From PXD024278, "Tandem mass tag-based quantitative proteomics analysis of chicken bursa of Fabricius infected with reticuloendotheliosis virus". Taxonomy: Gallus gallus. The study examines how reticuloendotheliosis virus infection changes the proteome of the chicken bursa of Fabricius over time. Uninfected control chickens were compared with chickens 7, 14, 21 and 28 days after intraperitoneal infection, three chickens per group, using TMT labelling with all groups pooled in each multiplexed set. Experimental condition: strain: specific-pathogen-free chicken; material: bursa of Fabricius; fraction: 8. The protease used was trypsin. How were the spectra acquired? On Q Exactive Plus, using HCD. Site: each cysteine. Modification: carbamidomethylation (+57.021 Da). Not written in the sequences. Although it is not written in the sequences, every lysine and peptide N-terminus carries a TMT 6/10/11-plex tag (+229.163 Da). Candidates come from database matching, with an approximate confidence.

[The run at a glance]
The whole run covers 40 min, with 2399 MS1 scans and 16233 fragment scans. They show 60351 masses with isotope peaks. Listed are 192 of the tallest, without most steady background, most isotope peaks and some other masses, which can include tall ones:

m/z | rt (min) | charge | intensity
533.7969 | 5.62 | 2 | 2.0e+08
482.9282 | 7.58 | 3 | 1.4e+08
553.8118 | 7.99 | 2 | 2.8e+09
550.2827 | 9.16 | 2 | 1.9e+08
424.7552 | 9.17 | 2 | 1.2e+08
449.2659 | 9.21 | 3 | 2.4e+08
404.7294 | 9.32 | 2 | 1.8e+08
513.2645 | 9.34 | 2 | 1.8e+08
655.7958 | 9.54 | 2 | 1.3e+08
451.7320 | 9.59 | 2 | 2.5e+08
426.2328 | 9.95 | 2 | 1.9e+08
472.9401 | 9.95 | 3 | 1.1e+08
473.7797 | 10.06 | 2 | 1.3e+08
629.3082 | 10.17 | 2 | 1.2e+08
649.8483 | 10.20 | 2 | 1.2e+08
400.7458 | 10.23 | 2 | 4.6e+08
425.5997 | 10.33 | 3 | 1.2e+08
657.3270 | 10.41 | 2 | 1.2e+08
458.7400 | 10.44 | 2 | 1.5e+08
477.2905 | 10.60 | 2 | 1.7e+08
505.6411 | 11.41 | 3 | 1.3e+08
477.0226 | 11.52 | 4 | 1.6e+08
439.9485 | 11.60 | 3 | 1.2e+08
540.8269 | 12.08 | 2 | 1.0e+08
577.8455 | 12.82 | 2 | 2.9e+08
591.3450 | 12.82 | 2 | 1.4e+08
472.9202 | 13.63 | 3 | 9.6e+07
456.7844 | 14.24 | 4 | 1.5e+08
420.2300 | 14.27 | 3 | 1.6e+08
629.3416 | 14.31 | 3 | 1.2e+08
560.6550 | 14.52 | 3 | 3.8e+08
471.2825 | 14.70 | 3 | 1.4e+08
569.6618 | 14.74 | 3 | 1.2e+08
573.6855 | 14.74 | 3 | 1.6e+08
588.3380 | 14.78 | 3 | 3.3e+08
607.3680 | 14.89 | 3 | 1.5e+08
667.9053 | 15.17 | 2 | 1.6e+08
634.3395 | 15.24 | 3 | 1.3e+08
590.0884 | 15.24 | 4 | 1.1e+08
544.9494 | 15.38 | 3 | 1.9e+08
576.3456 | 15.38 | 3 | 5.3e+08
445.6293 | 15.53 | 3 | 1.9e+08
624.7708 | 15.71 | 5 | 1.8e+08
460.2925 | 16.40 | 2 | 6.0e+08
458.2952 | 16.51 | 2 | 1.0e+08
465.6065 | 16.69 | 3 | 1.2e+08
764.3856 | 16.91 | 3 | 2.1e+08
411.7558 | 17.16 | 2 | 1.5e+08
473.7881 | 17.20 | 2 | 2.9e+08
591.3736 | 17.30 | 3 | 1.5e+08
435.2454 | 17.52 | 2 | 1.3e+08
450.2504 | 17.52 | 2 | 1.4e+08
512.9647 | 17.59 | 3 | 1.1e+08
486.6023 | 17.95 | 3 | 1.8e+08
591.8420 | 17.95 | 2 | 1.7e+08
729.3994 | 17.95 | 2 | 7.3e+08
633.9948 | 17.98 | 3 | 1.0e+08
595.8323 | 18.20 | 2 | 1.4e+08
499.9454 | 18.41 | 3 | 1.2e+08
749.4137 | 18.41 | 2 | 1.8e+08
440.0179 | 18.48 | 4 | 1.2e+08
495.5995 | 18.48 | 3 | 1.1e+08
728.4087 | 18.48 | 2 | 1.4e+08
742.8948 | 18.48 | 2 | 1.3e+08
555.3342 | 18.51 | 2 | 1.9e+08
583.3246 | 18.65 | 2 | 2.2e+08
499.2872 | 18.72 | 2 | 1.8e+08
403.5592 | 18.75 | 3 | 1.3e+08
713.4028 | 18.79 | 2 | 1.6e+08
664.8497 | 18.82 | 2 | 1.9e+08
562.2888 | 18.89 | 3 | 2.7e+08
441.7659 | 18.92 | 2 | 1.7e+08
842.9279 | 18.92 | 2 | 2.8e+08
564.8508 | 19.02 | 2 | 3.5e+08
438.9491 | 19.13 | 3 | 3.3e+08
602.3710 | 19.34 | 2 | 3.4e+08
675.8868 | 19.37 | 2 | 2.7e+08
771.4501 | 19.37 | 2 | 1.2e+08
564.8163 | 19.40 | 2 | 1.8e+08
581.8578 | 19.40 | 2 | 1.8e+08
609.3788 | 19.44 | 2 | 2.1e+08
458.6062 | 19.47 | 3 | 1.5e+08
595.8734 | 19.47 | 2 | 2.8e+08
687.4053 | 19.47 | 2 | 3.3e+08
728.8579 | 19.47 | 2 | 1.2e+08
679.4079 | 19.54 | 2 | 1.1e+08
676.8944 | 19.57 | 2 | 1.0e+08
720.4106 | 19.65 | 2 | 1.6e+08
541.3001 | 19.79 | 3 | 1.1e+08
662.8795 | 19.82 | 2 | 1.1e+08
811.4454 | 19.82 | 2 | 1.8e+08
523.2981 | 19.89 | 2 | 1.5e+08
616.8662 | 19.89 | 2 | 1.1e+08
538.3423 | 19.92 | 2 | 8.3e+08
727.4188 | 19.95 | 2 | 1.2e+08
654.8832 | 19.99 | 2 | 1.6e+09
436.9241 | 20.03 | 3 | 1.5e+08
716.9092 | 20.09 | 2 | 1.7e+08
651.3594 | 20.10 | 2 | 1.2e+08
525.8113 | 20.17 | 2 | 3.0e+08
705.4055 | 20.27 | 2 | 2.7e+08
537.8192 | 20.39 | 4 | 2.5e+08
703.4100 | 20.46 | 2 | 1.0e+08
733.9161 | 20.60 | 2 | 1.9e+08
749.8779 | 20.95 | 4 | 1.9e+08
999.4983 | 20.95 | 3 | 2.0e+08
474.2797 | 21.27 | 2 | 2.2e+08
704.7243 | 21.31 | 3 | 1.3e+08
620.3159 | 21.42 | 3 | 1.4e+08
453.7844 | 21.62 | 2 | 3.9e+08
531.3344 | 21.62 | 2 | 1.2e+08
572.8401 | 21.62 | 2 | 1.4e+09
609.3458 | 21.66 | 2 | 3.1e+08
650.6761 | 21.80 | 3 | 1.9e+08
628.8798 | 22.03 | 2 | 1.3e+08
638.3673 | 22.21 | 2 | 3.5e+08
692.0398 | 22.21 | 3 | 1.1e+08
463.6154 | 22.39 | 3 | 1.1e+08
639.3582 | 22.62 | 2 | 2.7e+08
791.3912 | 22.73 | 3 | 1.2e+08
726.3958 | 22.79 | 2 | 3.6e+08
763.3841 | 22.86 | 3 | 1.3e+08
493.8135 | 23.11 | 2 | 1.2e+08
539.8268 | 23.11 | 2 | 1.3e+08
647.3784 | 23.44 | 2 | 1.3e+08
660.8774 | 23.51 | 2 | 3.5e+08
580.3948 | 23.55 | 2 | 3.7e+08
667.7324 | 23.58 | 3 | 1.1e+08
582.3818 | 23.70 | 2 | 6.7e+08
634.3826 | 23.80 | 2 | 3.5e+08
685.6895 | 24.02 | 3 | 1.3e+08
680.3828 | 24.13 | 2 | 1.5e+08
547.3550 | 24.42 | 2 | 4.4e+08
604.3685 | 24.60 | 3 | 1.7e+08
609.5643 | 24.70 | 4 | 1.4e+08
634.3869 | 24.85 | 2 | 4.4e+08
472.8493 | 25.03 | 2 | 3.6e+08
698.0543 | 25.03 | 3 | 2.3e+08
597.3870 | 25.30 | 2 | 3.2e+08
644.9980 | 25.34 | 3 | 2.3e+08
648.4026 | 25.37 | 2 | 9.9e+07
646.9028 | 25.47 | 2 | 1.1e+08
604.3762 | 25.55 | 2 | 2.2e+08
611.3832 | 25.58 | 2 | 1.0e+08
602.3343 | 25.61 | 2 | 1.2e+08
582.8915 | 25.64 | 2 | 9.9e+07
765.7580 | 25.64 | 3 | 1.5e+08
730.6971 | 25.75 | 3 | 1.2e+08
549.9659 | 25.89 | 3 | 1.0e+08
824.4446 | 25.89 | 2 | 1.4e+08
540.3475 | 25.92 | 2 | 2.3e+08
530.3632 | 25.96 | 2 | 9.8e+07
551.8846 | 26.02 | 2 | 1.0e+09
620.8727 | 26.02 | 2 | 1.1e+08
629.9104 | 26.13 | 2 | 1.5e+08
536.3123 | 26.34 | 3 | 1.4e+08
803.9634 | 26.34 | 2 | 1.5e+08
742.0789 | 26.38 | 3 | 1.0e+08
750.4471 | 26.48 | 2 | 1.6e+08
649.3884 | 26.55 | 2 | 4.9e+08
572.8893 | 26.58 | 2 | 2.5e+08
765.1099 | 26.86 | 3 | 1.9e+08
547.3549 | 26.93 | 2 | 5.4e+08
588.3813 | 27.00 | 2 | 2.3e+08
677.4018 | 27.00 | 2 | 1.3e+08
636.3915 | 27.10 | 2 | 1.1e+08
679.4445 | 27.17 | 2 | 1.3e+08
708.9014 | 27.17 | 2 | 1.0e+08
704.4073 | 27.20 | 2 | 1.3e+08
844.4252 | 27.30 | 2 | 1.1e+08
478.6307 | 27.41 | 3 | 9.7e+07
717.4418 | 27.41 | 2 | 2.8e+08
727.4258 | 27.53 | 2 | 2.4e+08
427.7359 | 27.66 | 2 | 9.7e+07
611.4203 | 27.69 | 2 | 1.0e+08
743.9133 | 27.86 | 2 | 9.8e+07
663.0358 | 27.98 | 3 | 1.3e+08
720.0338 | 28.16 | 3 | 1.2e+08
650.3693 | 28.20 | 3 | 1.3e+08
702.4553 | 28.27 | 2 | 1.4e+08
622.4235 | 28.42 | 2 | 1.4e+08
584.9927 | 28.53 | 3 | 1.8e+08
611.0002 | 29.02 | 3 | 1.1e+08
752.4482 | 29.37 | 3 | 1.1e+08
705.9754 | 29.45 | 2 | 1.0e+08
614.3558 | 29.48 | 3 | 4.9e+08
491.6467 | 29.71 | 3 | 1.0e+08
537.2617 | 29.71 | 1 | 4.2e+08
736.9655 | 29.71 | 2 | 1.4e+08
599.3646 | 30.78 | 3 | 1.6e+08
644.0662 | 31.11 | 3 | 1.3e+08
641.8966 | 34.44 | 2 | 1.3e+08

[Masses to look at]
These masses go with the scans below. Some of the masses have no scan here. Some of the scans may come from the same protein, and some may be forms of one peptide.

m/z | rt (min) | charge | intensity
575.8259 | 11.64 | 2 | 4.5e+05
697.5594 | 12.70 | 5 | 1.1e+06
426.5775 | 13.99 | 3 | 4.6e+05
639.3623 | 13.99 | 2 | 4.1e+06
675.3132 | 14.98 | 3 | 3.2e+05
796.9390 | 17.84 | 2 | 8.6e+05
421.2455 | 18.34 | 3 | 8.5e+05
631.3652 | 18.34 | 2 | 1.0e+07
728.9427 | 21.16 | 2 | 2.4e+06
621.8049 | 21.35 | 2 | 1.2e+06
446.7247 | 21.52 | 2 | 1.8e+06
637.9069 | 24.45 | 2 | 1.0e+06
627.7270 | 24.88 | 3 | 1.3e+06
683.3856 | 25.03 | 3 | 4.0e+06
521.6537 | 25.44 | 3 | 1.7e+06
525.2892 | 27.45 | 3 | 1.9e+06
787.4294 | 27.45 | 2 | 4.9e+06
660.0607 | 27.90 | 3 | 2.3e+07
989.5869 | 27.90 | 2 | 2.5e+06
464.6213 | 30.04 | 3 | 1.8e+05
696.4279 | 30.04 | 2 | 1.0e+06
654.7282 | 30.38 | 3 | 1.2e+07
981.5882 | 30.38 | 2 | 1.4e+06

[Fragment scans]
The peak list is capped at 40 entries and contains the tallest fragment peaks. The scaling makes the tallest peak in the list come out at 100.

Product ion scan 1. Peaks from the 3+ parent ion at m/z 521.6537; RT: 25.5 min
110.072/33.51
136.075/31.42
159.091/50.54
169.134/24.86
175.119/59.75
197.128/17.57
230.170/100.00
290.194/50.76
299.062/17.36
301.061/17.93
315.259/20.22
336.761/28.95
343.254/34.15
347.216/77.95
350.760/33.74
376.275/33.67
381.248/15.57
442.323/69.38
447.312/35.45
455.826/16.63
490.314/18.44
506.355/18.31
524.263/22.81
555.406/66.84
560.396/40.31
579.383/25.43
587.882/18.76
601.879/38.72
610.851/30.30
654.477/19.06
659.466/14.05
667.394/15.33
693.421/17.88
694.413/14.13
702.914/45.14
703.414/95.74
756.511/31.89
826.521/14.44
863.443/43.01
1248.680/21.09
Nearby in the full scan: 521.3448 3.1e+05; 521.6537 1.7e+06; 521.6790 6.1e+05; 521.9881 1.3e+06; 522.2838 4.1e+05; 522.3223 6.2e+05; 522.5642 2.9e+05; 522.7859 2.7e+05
Candidate peptides:
- LKPLEYWR	confident
Explained peaks: imm. Y (136.075) | imm. W (159.091) | y1 (175.119) | cleaved tag (230.170) | a1 (315.259) | b1 (343.254) | b2 2+ (350.760) | b4-NH3 2+ (447.312) | b4 2+ (455.826) | y3 (524.263) | b6 2+ (601.879) | y7 2+ (610.851) | y6 (863.443)

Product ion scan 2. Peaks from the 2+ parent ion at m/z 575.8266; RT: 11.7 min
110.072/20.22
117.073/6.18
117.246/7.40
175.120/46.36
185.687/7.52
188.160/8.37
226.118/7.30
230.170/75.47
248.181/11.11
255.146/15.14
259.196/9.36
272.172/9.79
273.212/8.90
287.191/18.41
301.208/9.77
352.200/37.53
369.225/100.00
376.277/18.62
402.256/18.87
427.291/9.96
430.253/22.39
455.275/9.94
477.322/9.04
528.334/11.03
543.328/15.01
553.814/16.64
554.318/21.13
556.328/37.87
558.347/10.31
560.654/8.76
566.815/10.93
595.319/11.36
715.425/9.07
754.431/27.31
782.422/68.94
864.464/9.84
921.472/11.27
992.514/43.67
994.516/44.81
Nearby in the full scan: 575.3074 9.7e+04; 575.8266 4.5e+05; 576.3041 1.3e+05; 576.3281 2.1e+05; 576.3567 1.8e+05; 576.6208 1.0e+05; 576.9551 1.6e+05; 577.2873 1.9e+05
Candidate peptides:
- GPATPEPPR	probable
Explained peaks: y1 (175.120) | cleaved tag (230.170) | y2-NH3 (255.146) | a1 (259.196) | y2 (272.172) | b1 (287.191) | y3-NH3 (352.200) | y3 (369.225) | a3 (427.291) | a4 (528.334) | b4 (556.328) | p-H2O 2+ (566.815) | y5 (595.319) | a6 (754.431) | b6 (782.422) | y8 (864.464)

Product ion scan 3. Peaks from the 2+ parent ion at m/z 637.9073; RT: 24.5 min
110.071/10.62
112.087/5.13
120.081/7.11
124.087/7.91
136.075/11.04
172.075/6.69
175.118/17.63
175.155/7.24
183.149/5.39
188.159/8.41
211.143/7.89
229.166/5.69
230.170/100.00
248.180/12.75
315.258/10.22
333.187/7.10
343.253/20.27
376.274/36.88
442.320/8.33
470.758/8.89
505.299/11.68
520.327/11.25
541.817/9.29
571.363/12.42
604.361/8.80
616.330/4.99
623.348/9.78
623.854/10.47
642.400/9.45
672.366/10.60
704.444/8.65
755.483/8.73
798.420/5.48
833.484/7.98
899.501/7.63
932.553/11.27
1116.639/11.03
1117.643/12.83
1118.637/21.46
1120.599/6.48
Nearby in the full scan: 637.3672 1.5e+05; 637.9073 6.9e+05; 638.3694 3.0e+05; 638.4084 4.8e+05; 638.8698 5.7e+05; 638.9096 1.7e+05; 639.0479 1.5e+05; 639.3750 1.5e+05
Candidate peptides:
- LVEALGSK	confident
Explained peaks: cleaved tag (230.170) | a1 (315.258) | b1 (343.253) | y1 (376.274) | b2 (442.320) | y3 (520.327) | b3 (571.363) | b4 (642.400) | y5 (704.444) | b5 (755.483) | y6 (833.484) | y7 (932.553)

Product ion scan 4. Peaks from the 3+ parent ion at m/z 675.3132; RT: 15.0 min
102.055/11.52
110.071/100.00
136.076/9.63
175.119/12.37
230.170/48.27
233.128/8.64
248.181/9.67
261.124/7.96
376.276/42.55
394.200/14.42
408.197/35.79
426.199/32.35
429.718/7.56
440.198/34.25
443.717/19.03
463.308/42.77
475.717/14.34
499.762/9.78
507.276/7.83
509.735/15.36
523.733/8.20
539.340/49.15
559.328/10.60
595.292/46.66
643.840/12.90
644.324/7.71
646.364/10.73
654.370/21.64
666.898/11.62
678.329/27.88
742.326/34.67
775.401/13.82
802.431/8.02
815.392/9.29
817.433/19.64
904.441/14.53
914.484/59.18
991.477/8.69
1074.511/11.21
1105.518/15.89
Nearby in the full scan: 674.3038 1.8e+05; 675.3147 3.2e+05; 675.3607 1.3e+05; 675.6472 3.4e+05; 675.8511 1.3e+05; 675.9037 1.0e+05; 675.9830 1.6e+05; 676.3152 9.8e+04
Candidate peptides:
- YSDM[+15.9949]HACPYDYK	confident
Explained peaks: imm. H (110.071) | imm. Y (136.076) | cleaved tag (230.170) | internal-PY-CO (233.128) | internal-PY (261.124) | y1 (376.276) | b5 2+ (440.198) | b6 2+ (475.717) | y2 (539.340) | b3 (595.292) | y3 (654.370) | b4-CH4SO (678.329) | b4 (742.326) | b5-CH4SO (815.392) | y4 (817.433) | y5 (914.484) | y6 (1074.511)

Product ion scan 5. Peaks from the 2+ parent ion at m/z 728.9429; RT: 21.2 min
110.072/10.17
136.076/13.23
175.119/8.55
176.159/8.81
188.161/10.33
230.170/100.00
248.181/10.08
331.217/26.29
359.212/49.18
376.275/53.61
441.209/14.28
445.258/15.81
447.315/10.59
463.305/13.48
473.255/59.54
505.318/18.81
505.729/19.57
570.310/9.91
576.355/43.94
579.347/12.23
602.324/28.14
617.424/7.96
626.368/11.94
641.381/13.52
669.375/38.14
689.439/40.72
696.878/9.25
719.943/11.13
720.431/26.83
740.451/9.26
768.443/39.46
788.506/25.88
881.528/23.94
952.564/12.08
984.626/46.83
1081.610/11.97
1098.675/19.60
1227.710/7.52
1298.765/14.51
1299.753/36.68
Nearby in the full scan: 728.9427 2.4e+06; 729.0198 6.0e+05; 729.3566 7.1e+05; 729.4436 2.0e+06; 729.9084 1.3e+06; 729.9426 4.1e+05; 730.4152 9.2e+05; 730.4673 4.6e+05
Candidate peptides:
- ENPVVIAEK	confident
Explained peaks: cleaved tag (230.170) | a1 (331.217) | b1 (359.212) | y1 (376.275) | a2 (445.258) | b2 (473.255) | y2 (505.318) | b3 (570.310) | y3 (576.355) | a4 (641.381) | b4 (669.375) | y4 (689.439) | p-NH3 2+ (720.431) | a5 (740.451) | b5 (768.443) | y5 (788.506) | b6 (881.528) | b7 (952.564) | y7 (984.626) | b8 (1081.610) | y8 (1098.675)

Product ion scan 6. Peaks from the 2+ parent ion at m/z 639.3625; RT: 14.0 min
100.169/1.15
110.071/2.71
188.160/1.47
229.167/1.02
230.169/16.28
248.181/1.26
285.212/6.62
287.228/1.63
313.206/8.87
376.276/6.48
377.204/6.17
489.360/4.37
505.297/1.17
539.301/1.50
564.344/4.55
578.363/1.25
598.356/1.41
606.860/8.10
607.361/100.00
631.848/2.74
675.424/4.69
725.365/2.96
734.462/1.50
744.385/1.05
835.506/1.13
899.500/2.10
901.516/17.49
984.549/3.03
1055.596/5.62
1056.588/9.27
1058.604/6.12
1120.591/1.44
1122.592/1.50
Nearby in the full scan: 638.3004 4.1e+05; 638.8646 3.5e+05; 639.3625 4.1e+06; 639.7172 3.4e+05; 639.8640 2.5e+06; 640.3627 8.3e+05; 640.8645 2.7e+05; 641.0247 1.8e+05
Candidate peptides:
- M[+15.9949]PEGEIK	confident
Explained peaks: cleaved tag (230.169) | y1 (376.276) | b1 (377.204) | y2 (489.360) | b3-CH4SO (539.301) | p-CH4SO 2+ (607.361) | y4 (675.424) | b5-CH4SO (725.365) | y6 (901.516)

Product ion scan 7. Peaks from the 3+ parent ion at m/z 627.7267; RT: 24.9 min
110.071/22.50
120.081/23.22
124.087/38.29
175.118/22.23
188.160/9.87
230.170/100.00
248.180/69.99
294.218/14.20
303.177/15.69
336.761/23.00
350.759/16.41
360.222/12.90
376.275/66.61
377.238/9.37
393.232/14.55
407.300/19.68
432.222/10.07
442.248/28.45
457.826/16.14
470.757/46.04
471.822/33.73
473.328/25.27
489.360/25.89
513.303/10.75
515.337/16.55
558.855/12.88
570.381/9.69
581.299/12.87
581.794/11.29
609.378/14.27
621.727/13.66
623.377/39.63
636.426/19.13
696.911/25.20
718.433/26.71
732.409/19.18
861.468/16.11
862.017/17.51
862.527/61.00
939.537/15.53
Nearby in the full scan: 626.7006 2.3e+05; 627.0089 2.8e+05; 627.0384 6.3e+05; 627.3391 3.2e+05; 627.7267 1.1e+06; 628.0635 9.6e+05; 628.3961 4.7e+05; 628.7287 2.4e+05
Candidate peptides:
- KILESSEFIK	confident
Explained peaks: imm. F (120.081) | cleaved tag (230.170) | b1 2+ (294.218) | b2 2+ (350.759) | y1 (376.275) | b3 2+ (407.300) | b4 2+ (471.822) | y2 (489.360) | b5 2+ (515.337) | b6 2+ (558.855) | p-H2O 3+ (621.727) | b7 2+ (623.377) | y3 (636.426) | b8 2+ (696.911) | y6 (939.537)

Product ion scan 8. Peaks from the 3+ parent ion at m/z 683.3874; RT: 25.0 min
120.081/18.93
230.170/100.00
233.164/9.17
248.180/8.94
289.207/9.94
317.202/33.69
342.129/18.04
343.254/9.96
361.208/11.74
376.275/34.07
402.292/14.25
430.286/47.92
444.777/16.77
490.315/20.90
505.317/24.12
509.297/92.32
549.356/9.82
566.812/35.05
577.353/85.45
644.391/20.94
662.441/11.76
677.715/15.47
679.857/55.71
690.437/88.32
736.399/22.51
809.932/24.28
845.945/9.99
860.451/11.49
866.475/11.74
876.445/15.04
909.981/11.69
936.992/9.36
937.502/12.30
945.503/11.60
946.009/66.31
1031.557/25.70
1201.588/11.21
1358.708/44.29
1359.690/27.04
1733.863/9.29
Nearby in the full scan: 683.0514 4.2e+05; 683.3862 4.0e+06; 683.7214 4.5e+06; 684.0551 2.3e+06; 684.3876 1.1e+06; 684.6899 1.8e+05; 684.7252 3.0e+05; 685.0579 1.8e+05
Candidate peptides:
- SLFLPEDENLREK	confident
Explained peaks: imm. F (120.081) | cleaved tag (230.170) | a1 (289.207) | b1 (317.202) | internal-PED (342.129) | y1 (376.275) | a2 (402.292) | b2 (430.286) | y5 2+ (444.777) | y2 (505.317) | y6 2+ (509.297) | a3 (549.356) | y7 2+ (566.812) | b3 (577.353) | y3-NH3 (644.391) | a4 (662.441) | p-NH3 3+ (677.715) | y9 2+ (679.857) | b4 (690.437) | y10 2+ (736.399) | y11 2+ (809.932) | y12 2+ (866.475) | b7 (1031.557) | y9 (1358.708)

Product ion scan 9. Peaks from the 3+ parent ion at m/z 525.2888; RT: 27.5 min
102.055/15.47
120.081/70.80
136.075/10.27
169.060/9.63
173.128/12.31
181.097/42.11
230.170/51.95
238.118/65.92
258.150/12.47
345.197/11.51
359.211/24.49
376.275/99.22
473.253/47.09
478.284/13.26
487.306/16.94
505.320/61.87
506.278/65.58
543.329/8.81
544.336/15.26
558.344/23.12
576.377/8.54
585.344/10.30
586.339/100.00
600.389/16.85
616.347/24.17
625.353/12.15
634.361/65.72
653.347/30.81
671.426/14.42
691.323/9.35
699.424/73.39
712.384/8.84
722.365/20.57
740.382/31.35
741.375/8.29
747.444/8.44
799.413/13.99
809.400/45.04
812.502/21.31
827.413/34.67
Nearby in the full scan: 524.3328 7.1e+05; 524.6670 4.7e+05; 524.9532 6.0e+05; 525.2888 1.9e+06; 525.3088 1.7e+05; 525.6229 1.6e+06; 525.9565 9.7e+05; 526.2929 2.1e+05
Candidate peptides:
- EFFSSLEEK	confident
Explained peaks: imm. E (102.055) | imm. F (120.081) | cleaved tag (230.170) | b1 (359.211) | y1 (376.275) | a2 (478.284) | y2-H2O (487.306) | y2 (505.320) | b2 (506.278) | y3-H2O (616.347) | a3 (625.353) | y3 (634.361) | b3 (653.347) | a4 (712.384) | b4-H2O (722.365) | b4 (740.382) | y4 (747.444) | a5 (799.413) | b5-H2O (809.400) | b5 (827.413)

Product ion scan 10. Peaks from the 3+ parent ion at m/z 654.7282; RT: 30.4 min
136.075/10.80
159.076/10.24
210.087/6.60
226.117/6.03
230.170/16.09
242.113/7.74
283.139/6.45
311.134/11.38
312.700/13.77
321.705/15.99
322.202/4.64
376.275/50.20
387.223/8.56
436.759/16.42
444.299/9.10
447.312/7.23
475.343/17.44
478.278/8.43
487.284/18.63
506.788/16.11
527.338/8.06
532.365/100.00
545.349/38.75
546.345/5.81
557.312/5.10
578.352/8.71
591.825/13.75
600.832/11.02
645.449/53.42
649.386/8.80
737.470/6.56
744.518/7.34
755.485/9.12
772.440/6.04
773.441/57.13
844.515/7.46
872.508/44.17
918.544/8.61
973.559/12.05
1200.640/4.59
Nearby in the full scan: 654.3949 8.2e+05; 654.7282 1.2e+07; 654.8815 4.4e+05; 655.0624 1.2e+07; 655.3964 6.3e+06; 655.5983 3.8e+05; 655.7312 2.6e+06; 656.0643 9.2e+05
Candidate peptides:
- TLTPMVTGTSVLGVK	confident
Explained peaks: internal-TG (159.076) | cleaved tag (230.170) | y1 (376.275) | b2 (444.299) | y2 (475.343) | b3-H2O (527.338) | y3 (532.365) | b3 (545.349) | y4 (645.449) | y5 (744.518) | b5 (773.441) | a6 (844.515) | b6 (872.508) | b7 (973.559) | b10-H2O (1200.640)

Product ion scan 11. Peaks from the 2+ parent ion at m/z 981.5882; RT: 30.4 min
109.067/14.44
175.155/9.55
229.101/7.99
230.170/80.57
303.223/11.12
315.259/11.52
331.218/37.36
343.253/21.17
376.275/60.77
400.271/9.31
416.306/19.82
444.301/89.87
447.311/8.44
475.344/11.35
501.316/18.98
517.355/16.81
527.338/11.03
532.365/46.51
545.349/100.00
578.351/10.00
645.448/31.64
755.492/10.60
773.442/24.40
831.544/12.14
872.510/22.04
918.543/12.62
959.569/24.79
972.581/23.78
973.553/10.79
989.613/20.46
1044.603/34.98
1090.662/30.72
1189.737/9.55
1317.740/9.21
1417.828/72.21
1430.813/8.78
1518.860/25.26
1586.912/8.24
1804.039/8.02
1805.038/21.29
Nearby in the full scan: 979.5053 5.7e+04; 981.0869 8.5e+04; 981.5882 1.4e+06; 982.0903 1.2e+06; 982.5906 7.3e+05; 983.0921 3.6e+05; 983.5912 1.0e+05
The same neutral mass as scan 10, in a different charge state and at about the same time. Shared peaks include that scan's b3, b5, b6, b7, y1, y2, y3 and y4.
Candidate peptides:
- TLTPMVTGTSVLGVK	confident
Explained peaks: internal-PM (229.101) | cleaved tag (230.170) | a1 (303.223) | b1 (331.218) | y1 (376.275) | a2 (416.306) | b2 (444.301) | y2 (475.344) | a3 (517.355) | b3-H2O (527.338) | y3 (532.365) | b3 (545.349) | y4 (645.448) | b5 (773.442) | y6 (831.544) | b6 (872.510) | p-H2O 2+ (972.581) | b7 (973.553) | y8 (989.613) | y9 (1090.662) | y10 (1189.737) | b11 (1317.740) | y12 (1417.828) | b12 (1430.813) | y13 (1518.860) | b14 (1586.912)

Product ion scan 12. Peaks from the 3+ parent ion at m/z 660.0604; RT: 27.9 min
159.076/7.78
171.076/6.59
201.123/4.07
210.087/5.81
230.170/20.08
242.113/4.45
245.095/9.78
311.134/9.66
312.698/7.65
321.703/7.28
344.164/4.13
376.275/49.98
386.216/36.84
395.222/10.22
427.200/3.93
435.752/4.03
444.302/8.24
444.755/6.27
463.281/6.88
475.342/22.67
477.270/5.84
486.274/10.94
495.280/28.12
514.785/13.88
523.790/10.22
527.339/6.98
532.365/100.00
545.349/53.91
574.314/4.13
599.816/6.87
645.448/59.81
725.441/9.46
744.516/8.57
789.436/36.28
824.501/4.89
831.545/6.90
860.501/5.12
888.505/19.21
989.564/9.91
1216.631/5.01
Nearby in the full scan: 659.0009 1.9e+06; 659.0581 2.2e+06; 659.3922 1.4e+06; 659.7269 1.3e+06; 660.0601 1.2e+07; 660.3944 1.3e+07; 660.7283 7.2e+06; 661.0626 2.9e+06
Against scan 10, the neutral mass is about 16.00 Da heavier. Shared peaks include that scan's b2, b3, y1, y2, y3, y4 and y5. Moved by the same mass: that scan's b5 to 789.436, b6 to 888.505.
Candidate peptides:
- TLTPM[+15.9949]VTGTSVLGVK	confident
Explained peaks: internal-TG (159.076) | internal-VT (201.123) | cleaved tag (230.170) | internal-PM[+15.9949] (245.095) | internal-PM[+15.9949]V (344.164) | y1 (376.275) | b2 (444.302) | y2 (475.342) | b3-H2O (527.339) | y3 (532.365) | b3 (545.349) | y4 (645.448) | b5-CH4SO (725.441) | y5 (744.516) | b5 (789.436) | b6-CH4SO (824.501) | y6 (831.545) | b6 (888.505) | b10-H2O (1216.631)

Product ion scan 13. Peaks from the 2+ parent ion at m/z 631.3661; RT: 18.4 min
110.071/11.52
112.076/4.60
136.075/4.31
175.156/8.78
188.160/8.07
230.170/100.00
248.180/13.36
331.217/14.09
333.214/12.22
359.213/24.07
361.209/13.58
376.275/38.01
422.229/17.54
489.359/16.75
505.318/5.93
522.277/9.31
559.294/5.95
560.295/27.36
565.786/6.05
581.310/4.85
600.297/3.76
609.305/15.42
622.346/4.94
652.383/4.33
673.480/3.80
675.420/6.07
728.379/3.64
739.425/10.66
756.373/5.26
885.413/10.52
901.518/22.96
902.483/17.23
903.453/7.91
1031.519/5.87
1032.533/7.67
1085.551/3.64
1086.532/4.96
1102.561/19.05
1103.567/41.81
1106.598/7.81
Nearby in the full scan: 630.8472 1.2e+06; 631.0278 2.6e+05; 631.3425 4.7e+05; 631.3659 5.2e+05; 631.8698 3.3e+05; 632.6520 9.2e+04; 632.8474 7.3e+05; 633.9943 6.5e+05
Against scan 6, this peptide measures about 15.99 Da lighter. Recurring here: that scan's y1, y2, y4 and y6. Moved by the same mass: that scan's b1 to 361.209.
Candidate peptides:
- MPEGEIK	probable
Explained peaks: cleaved tag (230.170) | a1 (333.214) | b1 (361.209) | y1 (376.275) | y2 (489.359) | y4 (675.420) | y6 (901.518)

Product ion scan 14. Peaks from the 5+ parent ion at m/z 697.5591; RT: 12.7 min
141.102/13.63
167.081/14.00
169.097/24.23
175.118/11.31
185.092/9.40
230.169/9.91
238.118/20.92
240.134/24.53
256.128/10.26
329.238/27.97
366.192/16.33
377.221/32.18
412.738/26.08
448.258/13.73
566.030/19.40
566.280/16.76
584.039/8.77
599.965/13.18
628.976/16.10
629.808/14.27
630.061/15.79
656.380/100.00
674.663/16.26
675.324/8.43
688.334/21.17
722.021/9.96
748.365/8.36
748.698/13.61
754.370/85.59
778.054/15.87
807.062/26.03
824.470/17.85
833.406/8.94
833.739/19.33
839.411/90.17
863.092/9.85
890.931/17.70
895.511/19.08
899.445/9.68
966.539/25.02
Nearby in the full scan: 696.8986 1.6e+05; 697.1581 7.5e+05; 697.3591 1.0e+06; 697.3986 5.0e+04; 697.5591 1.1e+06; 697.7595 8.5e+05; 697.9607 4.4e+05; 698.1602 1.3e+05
Candidate peptides:
- VPTEPAAAPSAPAAHSPPSRPSAGTTDREEAAR picked at isotope +2	probable
Explained peaks: internal-PA-CO (141.102) | internal-PS-H2O (167.081) | internal-PA (169.097) | y1 (175.118) | internal-PS (185.092) | cleaved tag (230.169) | internal-APS-H2O (238.118) | internal-PAA (240.134) | internal-APS (256.128) | b1 (329.238) | y6 2+ (366.192) | y17 3+ (599.965) | y18 3+ (628.976) | b4 (656.380) | y19 3+ (674.663) | y21 3+ (722.021) | y22 3+ (754.370) | y23 3+ (778.054) | y24 3+ (807.062) | b6 (824.470) | y25 3+ (839.411) | y26 3+ (863.092) | y17-NH3 2+ (890.931) | b7 (895.511) | y17 2+ (899.445) | b8 (966.539)

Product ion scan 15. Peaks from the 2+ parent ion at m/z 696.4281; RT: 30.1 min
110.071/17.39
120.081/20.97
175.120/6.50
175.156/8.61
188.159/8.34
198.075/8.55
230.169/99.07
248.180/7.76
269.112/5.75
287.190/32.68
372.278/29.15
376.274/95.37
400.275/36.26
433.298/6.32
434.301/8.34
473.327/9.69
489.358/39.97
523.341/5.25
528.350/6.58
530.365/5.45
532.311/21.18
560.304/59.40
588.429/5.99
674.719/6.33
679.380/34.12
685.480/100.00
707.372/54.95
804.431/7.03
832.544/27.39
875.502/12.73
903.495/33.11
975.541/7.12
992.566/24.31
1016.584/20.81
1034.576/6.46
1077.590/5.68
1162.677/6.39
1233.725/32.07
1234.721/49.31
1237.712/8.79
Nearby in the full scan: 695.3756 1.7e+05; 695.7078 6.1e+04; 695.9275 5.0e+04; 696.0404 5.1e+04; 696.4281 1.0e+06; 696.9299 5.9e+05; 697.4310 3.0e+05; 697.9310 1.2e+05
Candidate peptides:
- GICFPVIK	confident
Explained peaks: imm. F (120.081) | cleaved tag (230.169) | b1 (287.190) | a2 (372.278) | y1 (376.274) | b2 (400.275) | y2 (489.358) | a3 (532.311) | b3 (560.304) | y3 (588.429) | a4 (679.380) | y4 (685.480) | b4 (707.372) | b5 (804.431) | y5 (832.544) | a6 (875.502) | b6 (903.495) | y6-NH3 (975.541) | y6 (992.566) | b7 (1016.584)

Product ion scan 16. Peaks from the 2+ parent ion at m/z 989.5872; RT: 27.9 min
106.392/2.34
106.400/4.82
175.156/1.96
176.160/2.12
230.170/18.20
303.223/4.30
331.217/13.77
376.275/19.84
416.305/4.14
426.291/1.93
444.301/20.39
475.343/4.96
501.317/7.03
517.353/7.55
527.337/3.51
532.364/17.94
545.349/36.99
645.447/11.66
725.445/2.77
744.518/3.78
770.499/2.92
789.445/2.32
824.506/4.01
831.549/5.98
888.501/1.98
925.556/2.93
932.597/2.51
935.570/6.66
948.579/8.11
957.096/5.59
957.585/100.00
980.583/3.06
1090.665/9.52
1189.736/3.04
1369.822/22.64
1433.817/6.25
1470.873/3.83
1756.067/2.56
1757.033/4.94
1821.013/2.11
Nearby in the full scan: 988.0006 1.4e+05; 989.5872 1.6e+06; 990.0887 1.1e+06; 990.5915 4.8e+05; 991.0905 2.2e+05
The same neutral mass as scan 12, in a different charge state and at about the same time. Shared peaks include that scan's b3, b6, y1, y2, y3, y4, y5 and y6.
Candidate peptides:
- TLTPM[+15.9949]VTGTSVLGVK	confident
Explained peaks: cleaved tag (230.170) | a1 (303.223) | b1 (331.217) | y1 (376.275) | a2 (416.305) | b2-H2O (426.291) | b2 (444.301) | y2 (475.343) | a3 (517.353) | b3-H2O (527.337) | y3 (532.364) | b3 (545.349) | y4 (645.447) | y5 (744.518) | b6-CH4SO (824.506) | y6 (831.549) | b6 (888.501) | b7-CH4SO (925.556) | y7 (932.597) | p-CH4SO 2+ (957.585) | p-H2O 2+ (980.583) | y9 (1090.665) | y10 (1189.736) | y12-CH4SO (1369.822) | y12 (1433.817) | y13-CH4SO (1470.873)

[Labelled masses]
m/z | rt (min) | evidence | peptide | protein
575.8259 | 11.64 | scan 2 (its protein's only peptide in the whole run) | GPATPEPPR | MAP7D1 (rests on one peptide)
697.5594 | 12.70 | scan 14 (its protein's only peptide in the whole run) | VPTEPAAAPSAPAAHSPPSRPSAGTTDREEAAR picked at isotope +2 | MAP7D1 (rests on one peptide)
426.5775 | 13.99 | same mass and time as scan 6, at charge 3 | M[+15.9949]PEGEIK | NDUFS2
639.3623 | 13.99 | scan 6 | M[+15.9949]PEGEIK | NDUFS2
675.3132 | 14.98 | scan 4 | YSDM[+15.9949]HACPYDYK | AN1-type zinc finger protein 5 (A0A8V1ADX3)
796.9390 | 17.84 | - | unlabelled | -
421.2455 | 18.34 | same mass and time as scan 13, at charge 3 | MPEGEIK | NDUFS2
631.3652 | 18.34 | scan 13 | MPEGEIK | NDUFS2
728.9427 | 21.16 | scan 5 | ENPVVIAEK | AN1-type zinc finger protein 5 (A0A8V1ADX3)
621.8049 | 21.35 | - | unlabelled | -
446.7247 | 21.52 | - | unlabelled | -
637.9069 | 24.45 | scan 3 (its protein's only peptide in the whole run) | LVEALGSK | FAM3B (rests on one peptide)
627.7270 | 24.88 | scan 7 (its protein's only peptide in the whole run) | KILESSEFIK | GTF2I (rests on one peptide)
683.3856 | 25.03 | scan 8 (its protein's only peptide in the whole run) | SLFLPEDENLREK | ASPH (rests on one peptide)
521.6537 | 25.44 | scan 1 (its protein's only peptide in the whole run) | LKPLEYWR | CENPC (rests on one peptide)
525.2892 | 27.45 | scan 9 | EFFSSLEEK | ERAP1
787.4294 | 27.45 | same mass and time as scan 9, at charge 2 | EFFSSLEEK | ERAP1
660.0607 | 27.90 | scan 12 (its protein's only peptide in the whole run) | TLTPM[+15.9949]VTGTSVLGVK | PSMB4 (rests on one peptide)
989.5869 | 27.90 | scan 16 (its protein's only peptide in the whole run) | TLTPM[+15.9949]VTGTSVLGVK | PSMB4 (rests on one peptide)
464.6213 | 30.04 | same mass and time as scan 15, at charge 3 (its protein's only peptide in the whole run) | GICFPVIK | SLC35B2 (rests on one peptide)
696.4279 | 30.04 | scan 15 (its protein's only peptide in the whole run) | GICFPVIK | SLC35B2 (rests on one peptide)
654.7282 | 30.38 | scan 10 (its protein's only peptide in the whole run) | TLTPMVTGTSVLGVK | PSMB4 (rests on one peptide)
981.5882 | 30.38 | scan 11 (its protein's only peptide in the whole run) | TLTPMVTGTSVLGVK | PSMB4 (rests on one peptide)

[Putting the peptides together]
- Scans 2 and 14: 2 peptides of MAP7 domain containing 1 (MAP7D1, A0A8V0YPU7). These scans cover residues 611-652 of its 914 residues.
- Scans 4 and 5: 2 peptides of AN1-type zinc finger protein 5 (LOC426626, A0A8V1ADX3). These scans cover residues 195-206 and 216-224 of its 228 residues.